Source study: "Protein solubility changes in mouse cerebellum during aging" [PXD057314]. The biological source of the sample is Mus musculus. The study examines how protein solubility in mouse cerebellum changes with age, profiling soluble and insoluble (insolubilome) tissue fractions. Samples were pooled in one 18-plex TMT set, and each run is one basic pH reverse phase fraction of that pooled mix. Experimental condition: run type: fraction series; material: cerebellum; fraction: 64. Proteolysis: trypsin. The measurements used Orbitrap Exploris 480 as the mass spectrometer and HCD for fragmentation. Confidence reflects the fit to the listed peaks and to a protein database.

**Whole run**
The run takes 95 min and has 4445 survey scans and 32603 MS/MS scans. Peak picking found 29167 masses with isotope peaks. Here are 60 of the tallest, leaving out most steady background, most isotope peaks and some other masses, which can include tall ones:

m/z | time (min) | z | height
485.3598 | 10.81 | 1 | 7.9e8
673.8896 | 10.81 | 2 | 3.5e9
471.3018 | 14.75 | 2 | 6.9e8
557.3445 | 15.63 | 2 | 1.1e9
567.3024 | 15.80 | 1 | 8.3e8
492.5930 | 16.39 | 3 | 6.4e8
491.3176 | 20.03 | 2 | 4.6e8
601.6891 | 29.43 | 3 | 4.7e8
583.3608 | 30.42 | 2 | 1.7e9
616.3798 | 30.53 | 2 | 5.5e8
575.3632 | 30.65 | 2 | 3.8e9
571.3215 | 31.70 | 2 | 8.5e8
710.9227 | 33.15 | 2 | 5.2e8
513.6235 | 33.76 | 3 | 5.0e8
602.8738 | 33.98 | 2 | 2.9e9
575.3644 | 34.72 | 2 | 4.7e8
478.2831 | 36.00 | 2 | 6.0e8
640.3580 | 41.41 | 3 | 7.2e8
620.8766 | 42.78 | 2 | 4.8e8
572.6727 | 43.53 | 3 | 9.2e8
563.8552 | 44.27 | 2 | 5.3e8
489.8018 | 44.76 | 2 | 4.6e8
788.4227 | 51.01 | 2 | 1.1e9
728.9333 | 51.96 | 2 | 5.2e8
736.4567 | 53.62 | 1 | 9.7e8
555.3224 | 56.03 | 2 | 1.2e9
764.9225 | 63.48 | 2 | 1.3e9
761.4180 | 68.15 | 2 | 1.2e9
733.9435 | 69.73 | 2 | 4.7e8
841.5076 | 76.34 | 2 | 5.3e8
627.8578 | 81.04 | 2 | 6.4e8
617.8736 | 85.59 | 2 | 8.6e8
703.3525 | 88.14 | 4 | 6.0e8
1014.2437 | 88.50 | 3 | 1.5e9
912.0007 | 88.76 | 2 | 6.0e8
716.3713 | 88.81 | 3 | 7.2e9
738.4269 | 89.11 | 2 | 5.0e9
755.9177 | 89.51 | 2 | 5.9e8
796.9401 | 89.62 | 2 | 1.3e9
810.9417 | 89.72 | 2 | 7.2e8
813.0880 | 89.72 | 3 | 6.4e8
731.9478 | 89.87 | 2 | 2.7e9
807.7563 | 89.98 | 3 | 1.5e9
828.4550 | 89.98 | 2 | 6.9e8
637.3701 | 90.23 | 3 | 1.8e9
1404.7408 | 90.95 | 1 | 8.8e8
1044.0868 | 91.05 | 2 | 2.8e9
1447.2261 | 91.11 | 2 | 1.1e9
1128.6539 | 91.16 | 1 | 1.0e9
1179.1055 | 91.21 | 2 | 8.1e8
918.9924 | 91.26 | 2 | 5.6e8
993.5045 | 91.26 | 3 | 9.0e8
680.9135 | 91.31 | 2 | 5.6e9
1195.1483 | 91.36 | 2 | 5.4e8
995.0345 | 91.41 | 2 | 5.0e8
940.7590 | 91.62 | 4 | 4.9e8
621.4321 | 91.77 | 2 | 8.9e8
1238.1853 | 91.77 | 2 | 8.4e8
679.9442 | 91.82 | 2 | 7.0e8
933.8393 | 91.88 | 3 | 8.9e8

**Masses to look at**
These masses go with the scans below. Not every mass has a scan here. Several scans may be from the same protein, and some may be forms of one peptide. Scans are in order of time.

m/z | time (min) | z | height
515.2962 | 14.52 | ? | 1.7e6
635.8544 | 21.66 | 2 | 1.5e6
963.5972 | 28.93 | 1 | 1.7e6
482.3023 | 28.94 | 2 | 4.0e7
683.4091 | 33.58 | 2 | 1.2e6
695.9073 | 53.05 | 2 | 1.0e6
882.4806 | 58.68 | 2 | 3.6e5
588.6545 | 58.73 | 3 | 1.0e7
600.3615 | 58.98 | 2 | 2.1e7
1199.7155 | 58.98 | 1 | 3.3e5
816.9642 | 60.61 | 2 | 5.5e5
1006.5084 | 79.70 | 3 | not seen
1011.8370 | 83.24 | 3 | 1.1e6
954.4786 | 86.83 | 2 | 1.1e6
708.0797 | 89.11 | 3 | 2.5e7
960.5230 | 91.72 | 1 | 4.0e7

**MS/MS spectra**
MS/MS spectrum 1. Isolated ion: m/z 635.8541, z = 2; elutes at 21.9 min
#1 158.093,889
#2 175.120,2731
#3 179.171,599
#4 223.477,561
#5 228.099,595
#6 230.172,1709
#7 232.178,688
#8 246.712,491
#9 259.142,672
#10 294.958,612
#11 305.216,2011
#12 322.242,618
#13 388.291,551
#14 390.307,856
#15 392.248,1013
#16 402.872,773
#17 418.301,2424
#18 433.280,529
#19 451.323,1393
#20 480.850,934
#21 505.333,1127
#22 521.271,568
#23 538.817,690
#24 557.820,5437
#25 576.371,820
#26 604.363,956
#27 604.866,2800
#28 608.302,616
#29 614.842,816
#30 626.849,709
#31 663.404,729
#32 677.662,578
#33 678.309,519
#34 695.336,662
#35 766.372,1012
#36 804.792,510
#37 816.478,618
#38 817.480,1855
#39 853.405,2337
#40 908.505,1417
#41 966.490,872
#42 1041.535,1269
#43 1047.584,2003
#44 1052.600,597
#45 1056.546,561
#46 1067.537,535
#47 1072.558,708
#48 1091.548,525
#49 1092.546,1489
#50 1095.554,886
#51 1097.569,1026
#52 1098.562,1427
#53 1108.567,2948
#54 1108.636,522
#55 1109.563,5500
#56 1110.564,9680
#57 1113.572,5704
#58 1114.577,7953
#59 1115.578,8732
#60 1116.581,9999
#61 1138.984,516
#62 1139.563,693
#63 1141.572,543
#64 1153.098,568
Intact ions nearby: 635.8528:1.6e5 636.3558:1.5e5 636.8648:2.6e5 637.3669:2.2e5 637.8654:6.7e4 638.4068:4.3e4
Proposed sequence: [+304.2071]-LSASSTGSTR, 0.99
Labelled peaks:
#1 158.093,889 = y1-NH3
#2 175.120,2731 = y1
#3 179.171,599 = unassigned
#4 223.477,561 = unassigned
#5 228.099,595 = unassigned
#6 230.172,1709 = unassigned
#7 232.178,688 = unassigned
#8 246.712,491 = unassigned
#9 259.142,672 = y2-NH3
#10 294.958,612 = unassigned
#11 305.216,2011 = intact tag
#12 322.242,618 = unassigned
#13 388.291,551 = unassigned
#14 390.307,856 = a1
#15 392.248,1013 = unassigned
#16 402.872,773 = unassigned
#17 418.301,2424 = b1
#18 433.280,529 = unassigned
#19 451.323,1393 = unassigned
#20 480.850,934 = unassigned
#21 505.333,1127 = b2
#22 521.271,568 = y5
#23 538.817,690 = unassigned
#24 557.820,5437 = unassigned
#25 576.371,820 = b3
#26 604.363,956 = unassigned
#27 604.866,2800 = unassigned
#28 608.302,616 = y6
#29 614.842,816 = unassigned
#30 626.849,709 = precursor-H2O^2
#31 663.404,729 = b4
#32 677.662,578 = unassigned
#33 678.309,519 = y7-NH3
#34 695.336,662 = y7
#35 766.372,1012 = y8
#36 804.792,510 = unassigned
#37 816.478,618 = unassigned
#38 817.480,1855 = unassigned
#39 853.405,2337 = y9
#40 908.505,1417 = b7
#41 966.490,872 = unassigned
#42 1041.535,1269 = unassigned
#43 1047.584,2003 = unassigned
#44 1052.600,597 = unassigned
#45 1056.546,561 = unassigned
#46 1067.537,535 = unassigned
#47 1072.558,708 = unassigned
#48 1091.548,525 = unassigned
#49 1092.546,1489 = unassigned
#50 1095.554,886 = unassigned
#51 1097.569,1026 = unassigned
#52 1098.562,1427 = unassigned
#53 1108.567,2948 = unassigned
#54 1108.636,522 = unassigned
#55 1109.563,5500 = unassigned
#56 1110.564,9680 = unassigned
#57 1113.572,5704 = unassigned
#58 1114.577,7953 = unassigned
#59 1115.578,8732 = unassigned
#60 1116.581,9999 = unassigned
#61 1138.984,516 = unassigned
#62 1139.563,693 = unassigned
#63 1141.572,543 = unassigned
#64 1153.098,568 = unassigned

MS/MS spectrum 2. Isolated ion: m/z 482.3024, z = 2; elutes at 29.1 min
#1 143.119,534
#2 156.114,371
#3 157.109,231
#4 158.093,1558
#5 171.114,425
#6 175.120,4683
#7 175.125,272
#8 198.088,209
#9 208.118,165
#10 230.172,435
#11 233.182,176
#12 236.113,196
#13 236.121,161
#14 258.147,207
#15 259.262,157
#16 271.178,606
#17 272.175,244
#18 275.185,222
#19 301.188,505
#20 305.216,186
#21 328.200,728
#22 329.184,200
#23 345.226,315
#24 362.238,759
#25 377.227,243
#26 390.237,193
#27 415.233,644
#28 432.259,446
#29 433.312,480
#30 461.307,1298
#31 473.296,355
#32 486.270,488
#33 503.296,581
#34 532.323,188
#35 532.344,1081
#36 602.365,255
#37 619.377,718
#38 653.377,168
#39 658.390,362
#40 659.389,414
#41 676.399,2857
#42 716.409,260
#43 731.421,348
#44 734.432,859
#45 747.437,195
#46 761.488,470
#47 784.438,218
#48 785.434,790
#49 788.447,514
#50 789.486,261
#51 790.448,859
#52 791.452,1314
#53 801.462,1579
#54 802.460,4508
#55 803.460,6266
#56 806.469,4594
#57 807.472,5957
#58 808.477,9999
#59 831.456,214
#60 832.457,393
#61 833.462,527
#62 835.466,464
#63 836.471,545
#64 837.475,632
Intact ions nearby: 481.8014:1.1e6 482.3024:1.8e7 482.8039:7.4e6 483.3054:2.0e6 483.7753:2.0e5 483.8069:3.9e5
Proposed sequence: [+304.2071]-GVASGLR, 0.99
Labelled peaks:
#1 143.119,534 = unassigned
#2 156.114,371 = unassigned
#3 157.109,231 = y1-H2O
#4 158.093,1558 = y1-NH3
#5 171.114,425 = unassigned
#6 175.120,4683 = y1
#7 175.125,272 = unassigned
#8 198.088,209 = unassigned
#9 208.118,165 = y4-NH3^2
#10 230.172,435 = unassigned
#11 233.182,176 = unassigned
#12 236.113,196 = unassigned
#13 236.121,161 = unassigned
#14 258.147,207 = internal VAS
#15 259.262,157 = unassigned
#16 271.178,606 = y2-NH3
#17 272.175,244 = unassigned
#18 275.185,222 = unassigned
#19 301.188,505 = unassigned
#20 305.216,186 = intact tag
#21 328.200,728 = y3-NH3
#22 329.184,200 = internal ASGL
#23 345.226,315 = y3
#24 362.238,759 = b1
#25 377.227,243 = unassigned
#26 390.237,193 = unassigned
#27 415.233,644 = y4-NH3
#28 432.259,446 = y4
#29 433.312,480 = a2
#30 461.307,1298 = b2
#31 473.296,355 = precursor-H2O^2
#32 486.270,488 = y5-NH3
#33 503.296,581 = y5
#34 532.323,188 = unassigned
#35 532.344,1081 = b3
#36 602.365,255 = y6
#37 619.377,718 = b4
#38 653.377,168 = unassigned
#39 658.390,362 = b5-H2O
#40 659.389,414 = unassigned
#41 676.399,2857 = b5
#42 716.409,260 = unassigned
#43 731.421,348 = unassigned
#44 734.432,859 = unassigned
#45 747.437,195 = unassigned
#46 761.488,470 = a6
#47 784.438,218 = unassigned
#48 785.434,790 = unassigned
#49 788.447,514 = unassigned
#50 789.486,261 = b6
#51 790.448,859 = unassigned
#52 791.452,1314 = unassigned
#53 801.462,1579 = unassigned
#54 802.460,4508 = unassigned
#55 803.460,6266 = unassigned
#56 806.469,4594 = unassigned
#57 807.472,5957 = unassigned
#58 808.477,9999 = unassigned
#59 831.456,214 = unassigned
#60 832.457,393 = unassigned
#61 833.462,527 = unassigned
#62 835.466,464 = unassigned
#63 836.471,545 = unassigned
#64 837.475,632 = unassigned

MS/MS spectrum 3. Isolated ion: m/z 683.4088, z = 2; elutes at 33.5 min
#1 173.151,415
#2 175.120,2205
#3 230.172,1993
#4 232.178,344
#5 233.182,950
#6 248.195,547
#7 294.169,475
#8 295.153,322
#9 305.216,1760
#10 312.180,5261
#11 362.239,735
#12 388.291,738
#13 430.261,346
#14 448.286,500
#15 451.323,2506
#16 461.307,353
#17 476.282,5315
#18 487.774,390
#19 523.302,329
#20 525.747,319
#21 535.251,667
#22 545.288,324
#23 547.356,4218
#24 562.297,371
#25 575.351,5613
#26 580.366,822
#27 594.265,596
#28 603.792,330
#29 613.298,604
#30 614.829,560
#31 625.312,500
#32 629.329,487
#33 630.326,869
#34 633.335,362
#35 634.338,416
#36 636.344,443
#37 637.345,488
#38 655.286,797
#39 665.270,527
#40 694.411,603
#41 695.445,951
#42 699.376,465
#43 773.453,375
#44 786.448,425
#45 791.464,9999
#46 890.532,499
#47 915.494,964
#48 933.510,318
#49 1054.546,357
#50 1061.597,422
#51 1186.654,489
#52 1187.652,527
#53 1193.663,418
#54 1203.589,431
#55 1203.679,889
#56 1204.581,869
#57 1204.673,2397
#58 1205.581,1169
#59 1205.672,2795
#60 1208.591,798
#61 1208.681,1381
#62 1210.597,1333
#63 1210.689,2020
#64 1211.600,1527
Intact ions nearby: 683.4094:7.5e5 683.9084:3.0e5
Proposed sequence: [+304.2071]-GNVPNEK[+304.2071], 0.99
Labelled peaks:
#1 173.151,415 = unassigned
#2 175.120,2205 = unassigned
#3 230.172,1993 = unassigned
#4 232.178,344 = unassigned
#5 233.182,950 = unassigned
#6 248.195,547 = unassigned
#7 294.169,475 = unassigned
#8 295.153,322 = unassigned
#9 305.216,1760 = intact tag
#10 312.180,5261 = unassigned
#11 362.239,735 = b1
#12 388.291,738 = unassigned
#13 430.261,346 = unassigned
#14 448.286,500 = a2
#15 451.323,2506 = y1
#16 461.307,353 = unassigned
#17 476.282,5315 = b2
#18 487.774,390 = unassigned
#19 523.302,329 = unassigned
#20 525.747,319 = unassigned
#21 535.251,667 = unassigned
#22 545.288,324 = unassigned
#23 547.356,4218 = a3
#24 562.297,371 = unassigned
#25 575.351,5613 = b3
#26 580.366,822 = y2
#27 594.265,596 = unassigned
#28 603.792,330 = unassigned
#29 613.298,604 = unassigned
#30 614.829,560 = unassigned
#31 625.312,500 = unassigned
#32 629.329,487 = unassigned
#33 630.326,869 = unassigned
#34 633.335,362 = unassigned
#35 634.338,416 = unassigned
#36 636.344,443 = unassigned
#37 637.345,488 = unassigned
#38 655.286,797 = unassigned
#39 665.270,527 = unassigned
#40 694.411,603 = y3
#41 695.445,951 = unassigned
#42 699.376,465 = unassigned
#43 773.453,375 = y4-H2O
#44 786.448,425 = b5
#45 791.464,9999 = y4
#46 890.532,499 = y5
#47 915.494,964 = b6
#48 933.510,318 = unassigned
#49 1054.546,357 = unassigned
#50 1061.597,422 = unassigned
#51 1186.654,489 = unassigned
#52 1187.652,527 = unassigned
#53 1193.663,418 = unassigned
#54 1203.589,431 = unassigned
#55 1203.679,889 = unassigned
#56 1204.581,869 = unassigned
#57 1204.673,2397 = unassigned
#58 1205.581,1169 = unassigned
#59 1205.672,2795 = unassigned
#60 1208.591,798 = unassigned
#61 1208.681,1381 = unassigned
#62 1210.597,1333 = unassigned
#63 1210.689,2020 = unassigned
#64 1211.600,1527 = unassigned

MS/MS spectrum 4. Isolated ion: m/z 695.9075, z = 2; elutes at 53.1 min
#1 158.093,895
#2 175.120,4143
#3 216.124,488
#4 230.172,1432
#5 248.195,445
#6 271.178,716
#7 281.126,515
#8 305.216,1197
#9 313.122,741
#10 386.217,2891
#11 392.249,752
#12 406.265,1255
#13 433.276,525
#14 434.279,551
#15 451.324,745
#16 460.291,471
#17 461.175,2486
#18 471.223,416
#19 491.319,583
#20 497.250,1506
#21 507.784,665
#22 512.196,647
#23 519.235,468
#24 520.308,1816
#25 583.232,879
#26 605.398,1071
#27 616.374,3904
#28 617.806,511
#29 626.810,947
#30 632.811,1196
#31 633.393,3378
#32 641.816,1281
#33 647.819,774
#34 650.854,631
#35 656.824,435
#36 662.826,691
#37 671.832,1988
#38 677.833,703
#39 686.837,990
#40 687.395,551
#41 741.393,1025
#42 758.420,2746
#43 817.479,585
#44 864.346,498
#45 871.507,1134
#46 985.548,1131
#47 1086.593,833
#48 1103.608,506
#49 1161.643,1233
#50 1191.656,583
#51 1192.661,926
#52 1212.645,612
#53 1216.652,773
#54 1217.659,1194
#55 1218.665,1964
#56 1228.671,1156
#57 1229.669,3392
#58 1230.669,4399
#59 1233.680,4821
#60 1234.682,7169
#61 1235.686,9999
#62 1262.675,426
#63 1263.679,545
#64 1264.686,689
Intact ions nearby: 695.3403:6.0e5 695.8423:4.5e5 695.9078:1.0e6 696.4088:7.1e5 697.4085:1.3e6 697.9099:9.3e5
Proposed sequence: [+304.2071]-TNLPSNTALR, 0.99
Labelled peaks:
#1 158.093,895 = y1-NH3
#2 175.120,4143 = y1
#3 216.124,488 = unassigned
#4 230.172,1432 = unassigned
#5 248.195,445 = unassigned
#6 271.178,716 = y2-NH3
#7 281.126,515 = unassigned
#8 305.216,1197 = intact tag
#9 313.122,741 = unassigned
#10 386.217,2891 = unassigned
#11 392.249,752 = unassigned
#12 406.265,1255 = b1
#13 433.276,525 = unassigned
#14 434.279,551 = unassigned
#15 451.324,745 = unassigned
#16 460.291,471 = y4
#17 461.175,2486 = unassigned
#18 471.223,416 = internal PSNTA
#19 491.319,583 = unassigned
#20 497.250,1506 = unassigned
#21 507.784,665 = unassigned
#22 512.196,647 = unassigned
#23 519.235,468 = unassigned
#24 520.308,1816 = b2
#25 583.232,879 = unassigned
#26 605.398,1071 = a3
#27 616.374,3904 = unassigned
#28 617.806,511 = unassigned
#29 626.810,947 = unassigned
#30 632.811,1196 = unassigned
#31 633.393,3378 = b3
#32 641.816,1281 = unassigned
#33 647.819,774 = unassigned
#34 650.854,631 = unassigned
#35 656.824,435 = unassigned
#36 662.826,691 = unassigned
#37 671.832,1988 = unassigned
#38 677.833,703 = unassigned
#39 686.837,990 = unassigned
#40 687.395,551 = precursor-NH3^2
#41 741.393,1025 = y7-NH3
#42 758.420,2746 = y7
#43 817.479,585 = b5
#44 864.346,498 = unassigned
#45 871.507,1134 = y8
#46 985.548,1131 = y9
#47 1086.593,833 = unassigned
#48 1103.608,506 = b8
#49 1161.643,1233 = unassigned
#50 1191.656,583 = unassigned
#51 1192.661,926 = unassigned
#52 1212.645,612 = unassigned
#53 1216.652,773 = unassigned
#54 1217.659,1194 = unassigned
#55 1218.665,1964 = unassigned
#56 1228.671,1156 = unassigned
#57 1229.669,3392 = unassigned
#58 1230.669,4399 = unassigned
#59 1233.680,4821 = unassigned
#60 1234.682,7169 = unassigned
#61 1235.686,9999 = unassigned
#62 1262.675,426 = unassigned
#63 1263.679,545 = unassigned
#64 1264.686,689 = unassigned

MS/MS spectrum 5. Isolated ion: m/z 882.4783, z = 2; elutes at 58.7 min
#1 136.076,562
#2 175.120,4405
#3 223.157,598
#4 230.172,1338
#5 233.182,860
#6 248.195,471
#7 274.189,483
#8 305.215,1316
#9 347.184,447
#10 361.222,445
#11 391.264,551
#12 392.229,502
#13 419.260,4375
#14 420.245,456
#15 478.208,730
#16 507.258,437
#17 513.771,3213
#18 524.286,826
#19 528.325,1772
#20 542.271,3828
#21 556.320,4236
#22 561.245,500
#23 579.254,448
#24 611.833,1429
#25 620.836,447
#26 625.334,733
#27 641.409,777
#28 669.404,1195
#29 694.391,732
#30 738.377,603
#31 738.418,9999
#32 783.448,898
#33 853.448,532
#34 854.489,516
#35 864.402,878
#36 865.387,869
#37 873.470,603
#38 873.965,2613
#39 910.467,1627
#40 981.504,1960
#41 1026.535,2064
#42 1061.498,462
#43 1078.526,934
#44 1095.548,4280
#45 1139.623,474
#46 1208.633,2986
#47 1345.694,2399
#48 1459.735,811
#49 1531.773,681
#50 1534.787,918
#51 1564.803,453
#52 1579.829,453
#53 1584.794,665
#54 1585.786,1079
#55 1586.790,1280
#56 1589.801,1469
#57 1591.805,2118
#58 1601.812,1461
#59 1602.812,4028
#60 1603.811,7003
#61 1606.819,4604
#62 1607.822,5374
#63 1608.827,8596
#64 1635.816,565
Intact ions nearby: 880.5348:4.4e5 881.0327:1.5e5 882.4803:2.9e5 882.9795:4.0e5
Proposed sequence: [+304.2071]-NHLNAGDITYSVR, 0.99
Labelled peaks:
#1 136.076,562 = imm. Y
#2 175.120,4405 = y1
#3 223.157,598 = unassigned
#4 230.172,1338 = unassigned
#5 233.182,860 = unassigned
#6 248.195,471 = unassigned
#7 274.189,483 = y2
#8 305.215,1316 = intact tag
#9 347.184,447 = unassigned
#10 361.222,445 = y3
#11 391.264,551 = a1
#12 392.229,502 = unassigned
#13 419.260,4375 = b1
#14 420.245,456 = unassigned
#15 478.208,730 = unassigned
#16 507.258,437 = y4-NH3
#17 513.771,3213 = b7^2
#18 524.286,826 = y4
#19 528.325,1772 = a2
#20 542.271,3828 = unassigned
#21 556.320,4236 = b2
#22 561.245,500 = unassigned
#23 579.254,448 = unassigned
#24 611.833,1429 = b9-H2O^2
#25 620.836,447 = b9^2
#26 625.334,733 = y5
#27 641.409,777 = a3
#28 669.404,1195 = b3
#29 694.391,732 = unassigned
#30 738.377,603 = unassigned
#31 738.418,9999 = y6
#32 783.448,898 = b4
#33 853.448,532 = y7
#34 854.489,516 = b5
#35 864.402,878 = unassigned
#36 865.387,869 = unassigned
#37 873.470,603 = precursor-H2O^2
#38 873.965,2613 = precursor-NH3^2
#39 910.467,1627 = y8
#40 981.504,1960 = y9
#41 1026.535,2064 = b7
#42 1061.498,462 = unassigned
#43 1078.526,934 = y10-NH3
#44 1095.548,4280 = y10
#45 1139.623,474 = b8
#46 1208.633,2986 = y11
#47 1345.694,2399 = y12
#48 1459.735,811 = unassigned
#49 1531.773,681 = unassigned
#50 1534.787,918 = unassigned
#51 1564.803,453 = unassigned
#52 1579.829,453 = unassigned
#53 1584.794,665 = unassigned
#54 1585.786,1079 = unassigned
#55 1586.790,1280 = unassigned
#56 1589.801,1469 = unassigned
#57 1591.805,2118 = unassigned
#58 1601.812,1461 = unassigned
#59 1602.812,4028 = unassigned
#60 1603.811,7003 = unassigned
#61 1606.819,4604 = unassigned
#62 1607.822,5374 = unassigned
#63 1608.827,8596 = unassigned
#64 1635.816,565 = unassigned

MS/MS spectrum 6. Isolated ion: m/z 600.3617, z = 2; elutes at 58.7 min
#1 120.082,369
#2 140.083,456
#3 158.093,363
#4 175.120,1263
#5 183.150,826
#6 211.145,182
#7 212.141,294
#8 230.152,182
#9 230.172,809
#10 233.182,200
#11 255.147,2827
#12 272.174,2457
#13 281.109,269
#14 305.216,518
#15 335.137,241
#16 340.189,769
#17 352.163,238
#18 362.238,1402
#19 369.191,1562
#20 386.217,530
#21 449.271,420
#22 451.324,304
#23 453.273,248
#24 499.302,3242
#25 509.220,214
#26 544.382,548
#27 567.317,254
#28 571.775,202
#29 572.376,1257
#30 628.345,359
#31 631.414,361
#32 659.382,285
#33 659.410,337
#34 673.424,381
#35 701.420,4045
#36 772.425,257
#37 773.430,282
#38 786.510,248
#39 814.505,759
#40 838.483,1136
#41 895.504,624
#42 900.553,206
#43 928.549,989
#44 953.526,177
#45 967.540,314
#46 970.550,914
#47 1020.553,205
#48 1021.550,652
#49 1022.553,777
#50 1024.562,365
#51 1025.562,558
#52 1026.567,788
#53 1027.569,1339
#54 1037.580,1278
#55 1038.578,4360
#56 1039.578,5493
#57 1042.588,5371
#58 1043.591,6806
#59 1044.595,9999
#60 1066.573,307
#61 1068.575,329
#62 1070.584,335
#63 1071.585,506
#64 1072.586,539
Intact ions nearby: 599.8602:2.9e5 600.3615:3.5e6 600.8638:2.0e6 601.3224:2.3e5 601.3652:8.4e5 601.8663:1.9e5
Proposed sequence: [+304.2071]-GPIEINPR, 0.99
Labelled peaks:
#1 120.082,369 = unassigned
#2 140.083,456 = unassigned
#3 158.093,363 = y1-NH3
#4 175.120,1263 = y1
#5 183.150,826 = unassigned
#6 211.145,182 = unassigned
#7 212.141,294 = unassigned
#8 230.152,182 = unassigned
#9 230.172,809 = unassigned
#10 233.182,200 = unassigned
#11 255.147,2827 = y2-NH3
#12 272.174,2457 = y2
#13 281.109,269 = unassigned
#14 305.216,518 = intact tag
#15 335.137,241 = unassigned
#16 340.189,769 = internal PIE
#17 352.163,238 = unassigned
#18 362.238,1402 = b1
#19 369.191,1562 = y3-NH3
#20 386.217,530 = y3
#21 449.271,420 = unassigned
#22 451.324,304 = unassigned
#23 453.273,248 = internal PIEI
#24 499.302,3242 = y4
#25 509.220,214 = unassigned
#26 544.382,548 = a3
#27 567.317,254 = internal PIEIN
#28 571.775,202 = unassigned
#29 572.376,1257 = b3
#30 628.345,359 = y5
#31 631.414,361 = unassigned
#32 659.382,285 = unassigned
#33 659.410,337 = unassigned
#34 673.424,381 = a4
#35 701.420,4045 = b4
#36 772.425,257 = unassigned
#37 773.430,282 = unassigned
#38 786.510,248 = a5
#39 814.505,759 = b5
#40 838.483,1136 = y7
#41 895.504,624 = unassigned
#42 900.553,206 = a6
#43 928.549,989 = b6
#44 953.526,177 = unassigned
#45 967.540,314 = unassigned
#46 970.550,914 = unassigned
#47 1020.553,205 = unassigned
#48 1021.550,652 = unassigned
#49 1022.553,777 = unassigned
#50 1024.562,365 = unassigned
#51 1025.562,558 = unassigned
#52 1026.567,788 = unassigned
#53 1027.569,1339 = unassigned
#54 1037.580,1278 = unassigned
#55 1038.578,4360 = unassigned
#56 1039.578,5493 = unassigned
#57 1042.588,5371 = unassigned
#58 1043.591,6806 = unassigned
#59 1044.595,9999 = unassigned
#60 1066.573,307 = unassigned
#61 1068.575,329 = unassigned
#62 1070.584,335 = unassigned
#63 1071.585,506 = unassigned
#64 1072.586,539 = unassigned

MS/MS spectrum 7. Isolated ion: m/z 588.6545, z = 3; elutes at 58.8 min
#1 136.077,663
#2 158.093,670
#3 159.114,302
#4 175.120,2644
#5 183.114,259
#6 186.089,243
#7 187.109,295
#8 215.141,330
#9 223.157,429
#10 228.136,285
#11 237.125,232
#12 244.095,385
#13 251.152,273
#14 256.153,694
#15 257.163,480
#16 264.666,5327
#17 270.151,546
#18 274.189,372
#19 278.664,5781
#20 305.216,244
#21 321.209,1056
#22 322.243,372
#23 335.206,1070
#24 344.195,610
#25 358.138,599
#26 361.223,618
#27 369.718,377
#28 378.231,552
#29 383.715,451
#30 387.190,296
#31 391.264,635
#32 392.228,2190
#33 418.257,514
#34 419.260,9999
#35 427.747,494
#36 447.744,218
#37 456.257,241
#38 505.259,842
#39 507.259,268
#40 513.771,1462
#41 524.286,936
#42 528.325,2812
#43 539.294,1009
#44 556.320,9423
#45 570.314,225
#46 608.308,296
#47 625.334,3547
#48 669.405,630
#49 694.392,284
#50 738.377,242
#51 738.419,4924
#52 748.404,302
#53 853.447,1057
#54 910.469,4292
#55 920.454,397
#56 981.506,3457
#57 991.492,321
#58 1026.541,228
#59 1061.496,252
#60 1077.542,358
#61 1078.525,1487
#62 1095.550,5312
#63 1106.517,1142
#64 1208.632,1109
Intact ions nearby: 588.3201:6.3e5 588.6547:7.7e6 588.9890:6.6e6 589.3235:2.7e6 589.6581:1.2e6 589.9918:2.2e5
Same neutral mass as scan 5, at another charge and at about the same time. Recurring here: that scan's y4, y5, y6, y7, y8, y9, y10 and y11.
Proposed sequence: [+304.2071]-NHLNAGDITYSVR, 0.99
Labelled peaks:
#1 136.077,663 = imm. Y
#2 158.093,670 = y1-NH3
#3 159.114,302 = internal SV-CO
#4 175.120,2644 = y1
#5 183.114,259 = unassigned
#6 186.089,243 = internal NA
#7 187.109,295 = internal SV
#8 215.141,330 = internal IT
#9 223.157,429 = internal HL-CO
#10 228.136,285 = internal LN
#11 237.125,232 = unassigned
#12 244.095,385 = internal AGD
#13 251.152,273 = internal HL
#14 256.153,694 = unassigned
#15 257.163,480 = y2-NH3
#16 264.666,5327 = unassigned
#17 270.151,546 = b2-NH3^2
#18 274.189,372 = y2
#19 278.664,5781 = b2^2
#20 305.216,244 = intact tag
#21 321.209,1056 = unassigned
#22 322.243,372 = unassigned
#23 335.206,1070 = b3^2
#24 344.195,610 = y3-NH3
#25 358.138,599 = internal NAGD
#26 361.223,618 = y3
#27 369.718,377 = unassigned
#28 378.231,552 = unassigned
#29 383.715,451 = b4-NH3^2
#30 387.190,296 = internal GDIT
#31 391.264,635 = a1
#32 392.228,2190 = b4^2
#33 418.257,514 = unassigned
#34 419.260,9999 = b1
#35 427.747,494 = b5^2
#36 447.744,218 = b6-NH3^2
#37 456.257,241 = b6^2
#38 505.259,842 = b7-NH3^2
#39 507.259,268 = y4-NH3
#40 513.771,1462 = b7^2
#41 524.286,936 = y4
#42 528.325,2812 = a2
#43 539.294,1009 = b2-NH3
#44 556.320,9423 = b2
#45 570.314,225 = b8^2
#46 608.308,296 = y5-NH3
#47 625.334,3547 = y5
#48 669.405,630 = b3
#49 694.392,284 = unassigned
#50 738.377,242 = unassigned
#51 738.419,4924 = y6
#52 748.404,302 = unassigned
#53 853.447,1057 = y7
#54 910.469,4292 = y8
#55 920.454,397 = unassigned
#56 981.506,3457 = y9
#57 991.492,321 = unassigned
#58 1026.541,228 = b7
#59 1061.496,252 = unassigned
#60 1077.542,358 = y10-H2O
#61 1078.525,1487 = y10-NH3
#62 1095.550,5312 = y10
#63 1106.517,1142 = unassigned
#64 1208.632,1109 = y11

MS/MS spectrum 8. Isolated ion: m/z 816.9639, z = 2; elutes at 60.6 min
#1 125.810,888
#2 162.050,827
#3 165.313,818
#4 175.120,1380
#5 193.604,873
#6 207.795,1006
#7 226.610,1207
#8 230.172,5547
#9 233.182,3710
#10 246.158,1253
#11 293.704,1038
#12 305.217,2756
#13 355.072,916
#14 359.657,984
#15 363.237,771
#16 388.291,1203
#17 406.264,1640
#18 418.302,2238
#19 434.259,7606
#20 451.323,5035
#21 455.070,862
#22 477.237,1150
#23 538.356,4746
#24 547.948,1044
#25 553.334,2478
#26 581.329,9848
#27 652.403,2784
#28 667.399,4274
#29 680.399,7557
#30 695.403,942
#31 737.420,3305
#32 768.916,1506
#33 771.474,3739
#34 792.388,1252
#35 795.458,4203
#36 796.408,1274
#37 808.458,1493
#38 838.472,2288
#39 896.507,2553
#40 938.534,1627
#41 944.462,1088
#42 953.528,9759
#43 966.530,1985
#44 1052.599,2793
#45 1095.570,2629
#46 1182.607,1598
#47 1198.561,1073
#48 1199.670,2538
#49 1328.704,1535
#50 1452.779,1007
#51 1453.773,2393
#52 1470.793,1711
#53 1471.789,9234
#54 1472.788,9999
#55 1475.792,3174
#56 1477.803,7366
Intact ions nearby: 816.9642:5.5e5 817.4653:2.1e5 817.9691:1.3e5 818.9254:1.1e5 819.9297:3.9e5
Proposed sequence: [+304.2071]-EFVGTQESK[+304.2071], 0.99
Labelled peaks:
#1 125.810,888 = unassigned
#2 162.050,827 = unassigned
#3 165.313,818 = unassigned
#4 175.120,1380 = unassigned
#5 193.604,873 = unassigned
#6 207.795,1006 = unassigned
#7 226.610,1207 = unassigned
#8 230.172,5547 = unassigned
#9 233.182,3710 = unassigned
#10 246.158,1253 = unassigned
#11 293.704,1038 = unassigned
#12 305.217,2756 = intact tag
#13 355.072,916 = unassigned
#14 359.657,984 = unassigned
#15 363.237,771 = unassigned
#16 388.291,1203 = unassigned
#17 406.264,1640 = a1
#18 418.302,2238 = unassigned
#19 434.259,7606 = b1
#20 451.323,5035 = y1
#21 455.070,862 = unassigned
#22 477.237,1150 = unassigned
#23 538.356,4746 = y2
#24 547.948,1044 = unassigned
#25 553.334,2478 = a2
#26 581.329,9848 = b2
#27 652.403,2784 = a3
#28 667.399,4274 = y3
#29 680.399,7557 = b3
#30 695.403,942 = unassigned
#31 737.420,3305 = b4
#32 768.916,1506 = unassigned
#33 771.474,3739 = unassigned
#34 792.388,1252 = unassigned
#35 795.458,4203 = y4
#36 796.408,1274 = unassigned
#37 808.458,1493 = precursor-NH3^2
#38 838.472,2288 = b5
#39 896.507,2553 = y5
#40 938.534,1627 = a6
#41 944.462,1088 = unassigned
#42 953.528,9759 = y6
#43 966.530,1985 = b6
#44 1052.599,2793 = y7
#45 1095.570,2629 = b7
#46 1182.607,1598 = b8
#47 1198.561,1073 = unassigned
#48 1199.670,2538 = y8
#49 1328.704,1535 = unassigned
#50 1452.779,1007 = unassigned
#51 1453.773,2393 = unassigned
#52 1470.793,1711 = unassigned
#53 1471.789,9234 = unassigned
#54 1472.788,9999 = unassigned
#55 1475.792,3174 = unassigned
#56 1477.803,7366 = unassigned

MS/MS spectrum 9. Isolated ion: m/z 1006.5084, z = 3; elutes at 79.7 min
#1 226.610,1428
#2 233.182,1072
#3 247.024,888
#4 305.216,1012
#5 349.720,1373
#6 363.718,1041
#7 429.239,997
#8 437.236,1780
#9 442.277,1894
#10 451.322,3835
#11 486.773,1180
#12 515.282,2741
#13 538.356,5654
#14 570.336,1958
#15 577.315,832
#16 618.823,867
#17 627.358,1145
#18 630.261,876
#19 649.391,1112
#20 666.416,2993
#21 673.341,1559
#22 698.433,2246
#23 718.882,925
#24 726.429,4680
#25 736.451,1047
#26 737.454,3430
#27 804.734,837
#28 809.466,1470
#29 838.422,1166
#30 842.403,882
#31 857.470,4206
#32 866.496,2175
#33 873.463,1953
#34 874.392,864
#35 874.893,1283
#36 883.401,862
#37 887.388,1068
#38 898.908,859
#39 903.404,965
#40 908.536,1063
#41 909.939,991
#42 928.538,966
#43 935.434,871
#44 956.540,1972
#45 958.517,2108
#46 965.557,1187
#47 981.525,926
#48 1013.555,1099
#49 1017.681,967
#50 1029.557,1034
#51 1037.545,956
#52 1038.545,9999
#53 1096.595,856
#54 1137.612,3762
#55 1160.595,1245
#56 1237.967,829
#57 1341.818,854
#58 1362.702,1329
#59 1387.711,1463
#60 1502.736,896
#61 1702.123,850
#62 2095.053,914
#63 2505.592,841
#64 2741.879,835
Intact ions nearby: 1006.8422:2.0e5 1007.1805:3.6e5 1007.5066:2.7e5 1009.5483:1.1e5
Proposed sequence: [+42.0106]-HQGVM[+15.9949]VGMGQK[+304.2071]DSYVGDEAQSK[+304.2071], 0.70; [+42.0106]-HQGVMVGM[+15.9949]GQK[+304.2071]DSYVGDEAQSK[+304.2071], 0.20
The doubt is over which residue is modified.
Labelled peaks (best match):
#1 226.610,1428 = unassigned
#2 233.182,1072 = unassigned
#3 247.024,888 = unassigned
#4 305.216,1012 = intact tag
#5 349.720,1373 = unassigned
#6 363.718,1041 = unassigned
#7 429.239,997 = unassigned
#8 437.236,1780 = unassigned
#9 442.277,1894 = unassigned
#10 451.322,3835 = y1
#11 486.773,1180 = unassigned
#12 515.282,2741 = unassigned
#13 538.356,5654 = y2
#14 570.336,1958 = unassigned
#15 577.315,832 = unassigned
#16 618.823,867 = unassigned
#17 627.358,1145 = unassigned
#18 630.261,876 = unassigned
#19 649.391,1112 = y3-NH3
#20 666.416,2993 = y3
#21 673.341,1559 = unassigned
#22 698.433,2246 = unassigned
#23 718.882,925 = unassigned
#24 726.429,4680 = unassigned
#25 736.451,1047 = unassigned
#26 737.454,3430 = y4
#27 804.734,837 = unassigned
#28 809.466,1470 = unassigned
#29 838.422,1166 = unassigned
#30 842.403,882 = unassigned
#31 857.470,4206 = unassigned
#32 866.496,2175 = y5
#33 873.463,1953 = unassigned
#34 874.392,864 = unassigned
#35 874.893,1283 = unassigned
#36 883.401,862 = unassigned
#37 887.388,1068 = unassigned
#38 898.908,859 = unassigned
#39 903.404,965 = unassigned
#40 908.536,1063 = unassigned
#41 909.939,991 = unassigned
#42 928.538,966 = unassigned
#43 935.434,871 = unassigned
#44 956.540,1972 = unassigned
#45 958.517,2108 = unassigned
#46 965.557,1187 = unassigned
#47 981.525,926 = y6
#48 1013.555,1099 = unassigned
#49 1017.681,967 = unassigned
#50 1029.557,1034 = unassigned
#51 1037.545,956 = unassigned
#52 1038.545,9999 = y7
#53 1096.595,856 = unassigned
#54 1137.612,3762 = y8
#55 1160.595,1245 = unassigned
#56 1237.967,829 = unassigned
#57 1341.818,854 = unassigned
#58 1362.702,1329 = unassigned
#59 1387.711,1463 = y10
#60 1502.736,896 = y11
#61 1702.123,850 = unassigned
#62 2095.053,914 = unassigned
#63 2505.592,841 = unassigned
#64 2741.879,835 = unassigned

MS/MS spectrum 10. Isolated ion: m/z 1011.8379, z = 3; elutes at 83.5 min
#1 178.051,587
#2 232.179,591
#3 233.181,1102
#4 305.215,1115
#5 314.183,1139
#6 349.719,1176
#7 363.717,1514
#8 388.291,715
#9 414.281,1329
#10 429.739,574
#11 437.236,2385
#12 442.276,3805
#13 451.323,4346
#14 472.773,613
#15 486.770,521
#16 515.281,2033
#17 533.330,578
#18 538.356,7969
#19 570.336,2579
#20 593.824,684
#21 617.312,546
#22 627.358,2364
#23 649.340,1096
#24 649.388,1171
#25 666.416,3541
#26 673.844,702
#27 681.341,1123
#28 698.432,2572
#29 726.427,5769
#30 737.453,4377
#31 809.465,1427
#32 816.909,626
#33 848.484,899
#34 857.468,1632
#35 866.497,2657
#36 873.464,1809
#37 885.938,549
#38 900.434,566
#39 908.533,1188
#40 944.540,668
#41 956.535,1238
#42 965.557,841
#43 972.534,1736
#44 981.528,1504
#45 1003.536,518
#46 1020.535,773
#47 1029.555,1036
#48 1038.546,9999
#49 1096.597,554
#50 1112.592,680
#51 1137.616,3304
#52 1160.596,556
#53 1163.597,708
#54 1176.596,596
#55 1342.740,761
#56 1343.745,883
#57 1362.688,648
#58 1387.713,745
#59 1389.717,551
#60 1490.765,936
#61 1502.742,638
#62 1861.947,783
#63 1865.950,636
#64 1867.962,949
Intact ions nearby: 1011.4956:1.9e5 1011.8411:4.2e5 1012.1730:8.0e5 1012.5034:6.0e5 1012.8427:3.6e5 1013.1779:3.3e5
Proposed sequence: [+42.0106]-HQGVM[+15.9949]VGM[+15.9949]GQK[+304.2071]DSYVGDEAQSK[+304.2071], 0.90
Labelled peaks:
#1 178.051,587 = unassigned
#2 232.179,591 = unassigned
#3 233.181,1102 = unassigned
#4 305.215,1115 = intact tag
#5 314.183,1139 = unassigned
#6 349.719,1176 = unassigned
#7 363.717,1514 = unassigned
#8 388.291,715 = unassigned
#9 414.281,1329 = unassigned
#10 429.739,574 = unassigned
#11 437.236,2385 = unassigned
#12 442.276,3805 = unassigned
#13 451.323,4346 = y1
#14 472.773,613 = unassigned
#15 486.770,521 = unassigned
#16 515.281,2033 = unassigned
#17 533.330,578 = unassigned
#18 538.356,7969 = y2
#19 570.336,2579 = unassigned
#20 593.824,684 = unassigned
#21 617.312,546 = unassigned
#22 627.358,2364 = unassigned
#23 649.340,1096 = unassigned
#24 649.388,1171 = y3-NH3
#25 666.416,3541 = y3
#26 673.844,702 = unassigned
#27 681.341,1123 = unassigned
#28 698.432,2572 = unassigned
#29 726.427,5769 = unassigned
#30 737.453,4377 = y4
#31 809.465,1427 = unassigned
#32 816.909,626 = unassigned
#33 848.484,899 = y5-H2O
#34 857.468,1632 = unassigned
#35 866.497,2657 = y5
#36 873.464,1809 = unassigned
#37 885.938,549 = unassigned
#38 900.434,566 = unassigned
#39 908.533,1188 = unassigned
#40 944.540,668 = unassigned
#41 956.535,1238 = unassigned
#42 965.557,841 = unassigned
#43 972.534,1736 = unassigned
#44 981.528,1504 = y6
#45 1003.536,518 = unassigned
#46 1020.535,773 = y7-H2O
#47 1029.555,1036 = unassigned
#48 1038.546,9999 = y7
#49 1096.597,554 = unassigned
#50 1112.592,680 = unassigned
#51 1137.616,3304 = y8
#52 1160.596,556 = unassigned
#53 1163.597,708 = unassigned
#54 1176.596,596 = unassigned
#55 1342.740,761 = unassigned
#56 1343.745,883 = unassigned
#57 1362.688,648 = unassigned
#58 1387.713,745 = y10
#59 1389.717,551 = unassigned
#60 1490.765,936 = unassigned
#61 1502.742,638 = y11
#62 1861.947,783 = unassigned
#63 1865.950,636 = unassigned
#64 1867.962,949 = unassigned

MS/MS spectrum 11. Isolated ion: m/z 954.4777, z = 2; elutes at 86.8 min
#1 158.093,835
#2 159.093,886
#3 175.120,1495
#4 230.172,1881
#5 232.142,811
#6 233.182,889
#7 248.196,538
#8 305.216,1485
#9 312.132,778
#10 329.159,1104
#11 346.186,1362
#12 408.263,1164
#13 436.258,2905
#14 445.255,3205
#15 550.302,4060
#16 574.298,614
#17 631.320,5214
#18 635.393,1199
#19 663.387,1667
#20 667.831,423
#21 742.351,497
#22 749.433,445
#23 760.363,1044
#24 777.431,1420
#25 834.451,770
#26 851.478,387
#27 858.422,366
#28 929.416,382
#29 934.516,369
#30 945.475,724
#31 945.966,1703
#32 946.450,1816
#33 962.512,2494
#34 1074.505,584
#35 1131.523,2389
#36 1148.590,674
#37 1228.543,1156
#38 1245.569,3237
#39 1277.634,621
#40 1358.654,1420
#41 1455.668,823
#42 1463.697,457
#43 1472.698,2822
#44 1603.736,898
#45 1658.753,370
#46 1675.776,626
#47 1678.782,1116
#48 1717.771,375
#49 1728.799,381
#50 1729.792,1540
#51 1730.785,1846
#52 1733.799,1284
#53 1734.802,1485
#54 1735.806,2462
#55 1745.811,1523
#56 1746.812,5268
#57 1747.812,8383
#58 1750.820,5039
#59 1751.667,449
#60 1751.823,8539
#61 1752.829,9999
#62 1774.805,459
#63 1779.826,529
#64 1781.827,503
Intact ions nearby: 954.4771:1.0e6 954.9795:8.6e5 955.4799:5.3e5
Proposed sequence: [+304.2071]-MNINGQWEGEVNGR, 0.99
Labelled peaks:
#1 158.093,835 = y1-NH3
#2 159.093,886 = imm. W
#3 175.120,1495 = y1
#4 230.172,1881 = unassigned
#5 232.142,811 = y2
#6 233.182,889 = unassigned
#7 248.196,538 = unassigned
#8 305.216,1485 = intact tag
#9 312.132,778 = unassigned
#10 329.159,1104 = y3-NH3
#11 346.186,1362 = y3
#12 408.263,1164 = a1
#13 436.258,2905 = b1
#14 445.255,3205 = y4
#15 550.302,4060 = b2
#16 574.298,614 = y5
#17 631.320,5214 = y6
#18 635.393,1199 = a3
#19 663.387,1667 = b3
#20 667.831,423 = unassigned
#21 742.351,497 = y7-H2O
#22 749.433,445 = a4
#23 760.363,1044 = y7
#24 777.431,1420 = b4
#25 834.451,770 = b5
#26 851.478,387 = unassigned
#27 858.422,366 = unassigned
#28 929.416,382 = y8-NH3
#29 934.516,369 = a6
#30 945.475,724 = precursor-H2O^2
#31 945.966,1703 = precursor-NH3^2
#32 946.450,1816 = y8
#33 962.512,2494 = b6
#34 1074.505,584 = y9
#35 1131.523,2389 = y10
#36 1148.590,674 = b7
#37 1228.543,1156 = y11-NH3
#38 1245.569,3237 = y11
#39 1277.634,621 = b8
#40 1358.654,1420 = y12
#41 1455.668,823 = y13-NH3
#42 1463.697,457 = b10
#43 1472.698,2822 = y13
#44 1603.736,898 = unassigned
#45 1658.753,370 = unassigned
#46 1675.776,626 = unassigned
#47 1678.782,1116 = unassigned
#48 1717.771,375 = unassigned
#49 1728.799,381 = unassigned
#50 1729.792,1540 = unassigned
#51 1730.785,1846 = unassigned
#52 1733.799,1284 = unassigned
#53 1734.802,1485 = unassigned
#54 1735.806,2462 = unassigned
#55 1745.811,1523 = unassigned
#56 1746.812,5268 = unassigned
#57 1747.812,8383 = unassigned
#58 1750.820,5039 = unassigned
#59 1751.667,449 = unassigned
#60 1751.823,8539 = unassigned
#61 1752.829,9999 = unassigned
#62 1774.805,459 = unassigned
#63 1779.826,529 = unassigned
#64 1781.827,503 = unassigned

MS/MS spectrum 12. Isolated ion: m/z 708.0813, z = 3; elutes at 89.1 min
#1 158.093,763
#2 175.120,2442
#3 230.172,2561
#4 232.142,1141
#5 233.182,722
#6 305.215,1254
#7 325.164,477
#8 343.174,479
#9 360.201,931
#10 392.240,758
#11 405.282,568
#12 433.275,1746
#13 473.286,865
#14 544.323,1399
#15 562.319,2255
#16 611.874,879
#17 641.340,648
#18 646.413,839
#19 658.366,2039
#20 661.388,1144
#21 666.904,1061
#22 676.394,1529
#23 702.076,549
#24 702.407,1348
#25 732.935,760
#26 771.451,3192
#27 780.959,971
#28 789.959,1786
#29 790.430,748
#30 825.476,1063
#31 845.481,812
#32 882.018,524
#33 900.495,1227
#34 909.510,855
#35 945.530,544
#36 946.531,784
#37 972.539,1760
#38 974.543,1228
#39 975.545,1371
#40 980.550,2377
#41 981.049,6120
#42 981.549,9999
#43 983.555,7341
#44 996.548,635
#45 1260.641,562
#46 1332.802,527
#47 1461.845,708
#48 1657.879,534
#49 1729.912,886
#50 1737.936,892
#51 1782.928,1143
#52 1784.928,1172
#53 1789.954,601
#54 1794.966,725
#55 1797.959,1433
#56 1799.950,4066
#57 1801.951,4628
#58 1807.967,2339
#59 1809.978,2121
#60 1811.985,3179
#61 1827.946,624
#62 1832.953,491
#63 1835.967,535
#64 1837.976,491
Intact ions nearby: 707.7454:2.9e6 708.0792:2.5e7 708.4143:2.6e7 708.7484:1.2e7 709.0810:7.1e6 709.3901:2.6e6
Proposed sequence: [+304.2071]-QEVEK[+304.2071]ELNALQGR, 0.99
Labelled peaks:
#1 158.093,763 = y1-NH3
#2 175.120,2442 = y1
#3 230.172,2561 = unassigned
#4 232.142,1141 = y2
#5 233.182,722 = unassigned
#6 305.215,1254 = intact tag
#7 325.164,477 = unassigned
#8 343.174,479 = y3-NH3
#9 360.201,931 = y3
#10 392.240,758 = unassigned
#11 405.282,568 = a1
#12 433.275,1746 = b1
#13 473.286,865 = y4
#14 544.323,1399 = y5
#15 562.319,2255 = b2
#16 611.874,879 = b5^2
#17 641.340,648 = y6-NH3
#18 646.413,839 = unassigned
#19 658.366,2039 = y6
#20 661.388,1144 = b3
#21 666.904,1061 = y9^2
#22 676.394,1529 = b6^2
#23 702.076,549 = precursor-H2O^3
#24 702.407,1348 = precursor-NH3^3
#25 732.935,760 = b7^2
#26 771.451,3192 = y7
#27 780.959,971 = y11^2
#28 789.959,1786 = b8^2
#29 790.430,748 = b4
#30 825.476,1063 = b9^2
#31 845.481,812 = y12^2
#32 882.018,524 = b10^2
#33 900.495,1227 = y8
#34 909.510,855 = unassigned
#35 945.530,544 = unassigned
#36 946.531,784 = unassigned
#37 972.539,1760 = unassigned
#38 974.543,1228 = unassigned
#39 975.545,1371 = unassigned
#40 980.550,2377 = unassigned
#41 981.049,6120 = unassigned
#42 981.549,9999 = unassigned
#43 983.555,7341 = unassigned
#44 996.548,635 = unassigned
#45 1260.641,562 = unassigned
#46 1332.802,527 = y9
#47 1461.845,708 = y10
#48 1657.879,534 = unassigned
#49 1729.912,886 = unassigned
#50 1737.936,892 = unassigned
#51 1782.928,1143 = unassigned
#52 1784.928,1172 = unassigned
#53 1789.954,601 = unassigned
#54 1794.966,725 = unassigned
#55 1797.959,1433 = unassigned
#56 1799.950,4066 = unassigned
#57 1801.951,4628 = unassigned
#58 1807.967,2339 = unassigned
#59 1809.978,2121 = unassigned
#60 1811.985,3179 = unassigned
#61 1827.946,624 = unassigned
#62 1832.953,491 = unassigned
#63 1835.967,535 = unassigned
#64 1837.976,491 = unassigned

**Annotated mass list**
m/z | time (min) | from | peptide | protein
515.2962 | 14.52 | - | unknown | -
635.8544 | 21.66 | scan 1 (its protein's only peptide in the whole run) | [+304.2071]-LSASSTGSTR | Bcar1 (rests on one peptide)
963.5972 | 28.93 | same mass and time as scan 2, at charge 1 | [+304.2071]-GVASGLR | Plcxd3
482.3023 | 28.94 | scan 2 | [+304.2071]-GVASGLR | Plcxd3
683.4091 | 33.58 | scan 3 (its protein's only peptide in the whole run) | [+304.2071]-GNVPNEK[+304.2071] | Itprid2 (rests on one peptide)
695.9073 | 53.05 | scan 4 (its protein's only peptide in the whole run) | [+304.2071]-TNLPSNTALR | Aox1 (rests on one peptide)
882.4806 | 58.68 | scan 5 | [+304.2071]-NHLNAGDITYSVR | Adgrl3
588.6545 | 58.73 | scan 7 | [+304.2071]-NHLNAGDITYSVR | Adgrl3
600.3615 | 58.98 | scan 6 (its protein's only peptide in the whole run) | [+304.2071]-GPIEINPR | Cryz (rests on one peptide)
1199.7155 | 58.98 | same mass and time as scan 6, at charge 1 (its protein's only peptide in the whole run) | [+304.2071]-GPIEINPR | Cryz (rests on one peptide)
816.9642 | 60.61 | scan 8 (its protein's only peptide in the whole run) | [+304.2071]-EFVGTQESK[+304.2071] | Eml6 (rests on one peptide)
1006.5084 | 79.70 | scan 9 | [+42.0106]-HQGVM[+15.9949]VGMGQK[+304.2071]DSYVGDEAQSK[+304.2071] (site uncertain) | Actg1 (or a close relative)
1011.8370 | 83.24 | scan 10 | [+42.0106]-HQGVM[+15.9949]VGM[+15.9949]GQK[+304.2071]DSYVGDEAQSK[+304.2071] | Actg1 (or a close relative)
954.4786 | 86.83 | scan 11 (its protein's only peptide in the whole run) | [+304.2071]-MNINGQWEGEVNGR | Crkl (rests on one peptide)
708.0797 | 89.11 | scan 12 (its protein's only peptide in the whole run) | [+304.2071]-QEVEK[+304.2071]ELNALQGR | Nptxr (rests on one peptide)
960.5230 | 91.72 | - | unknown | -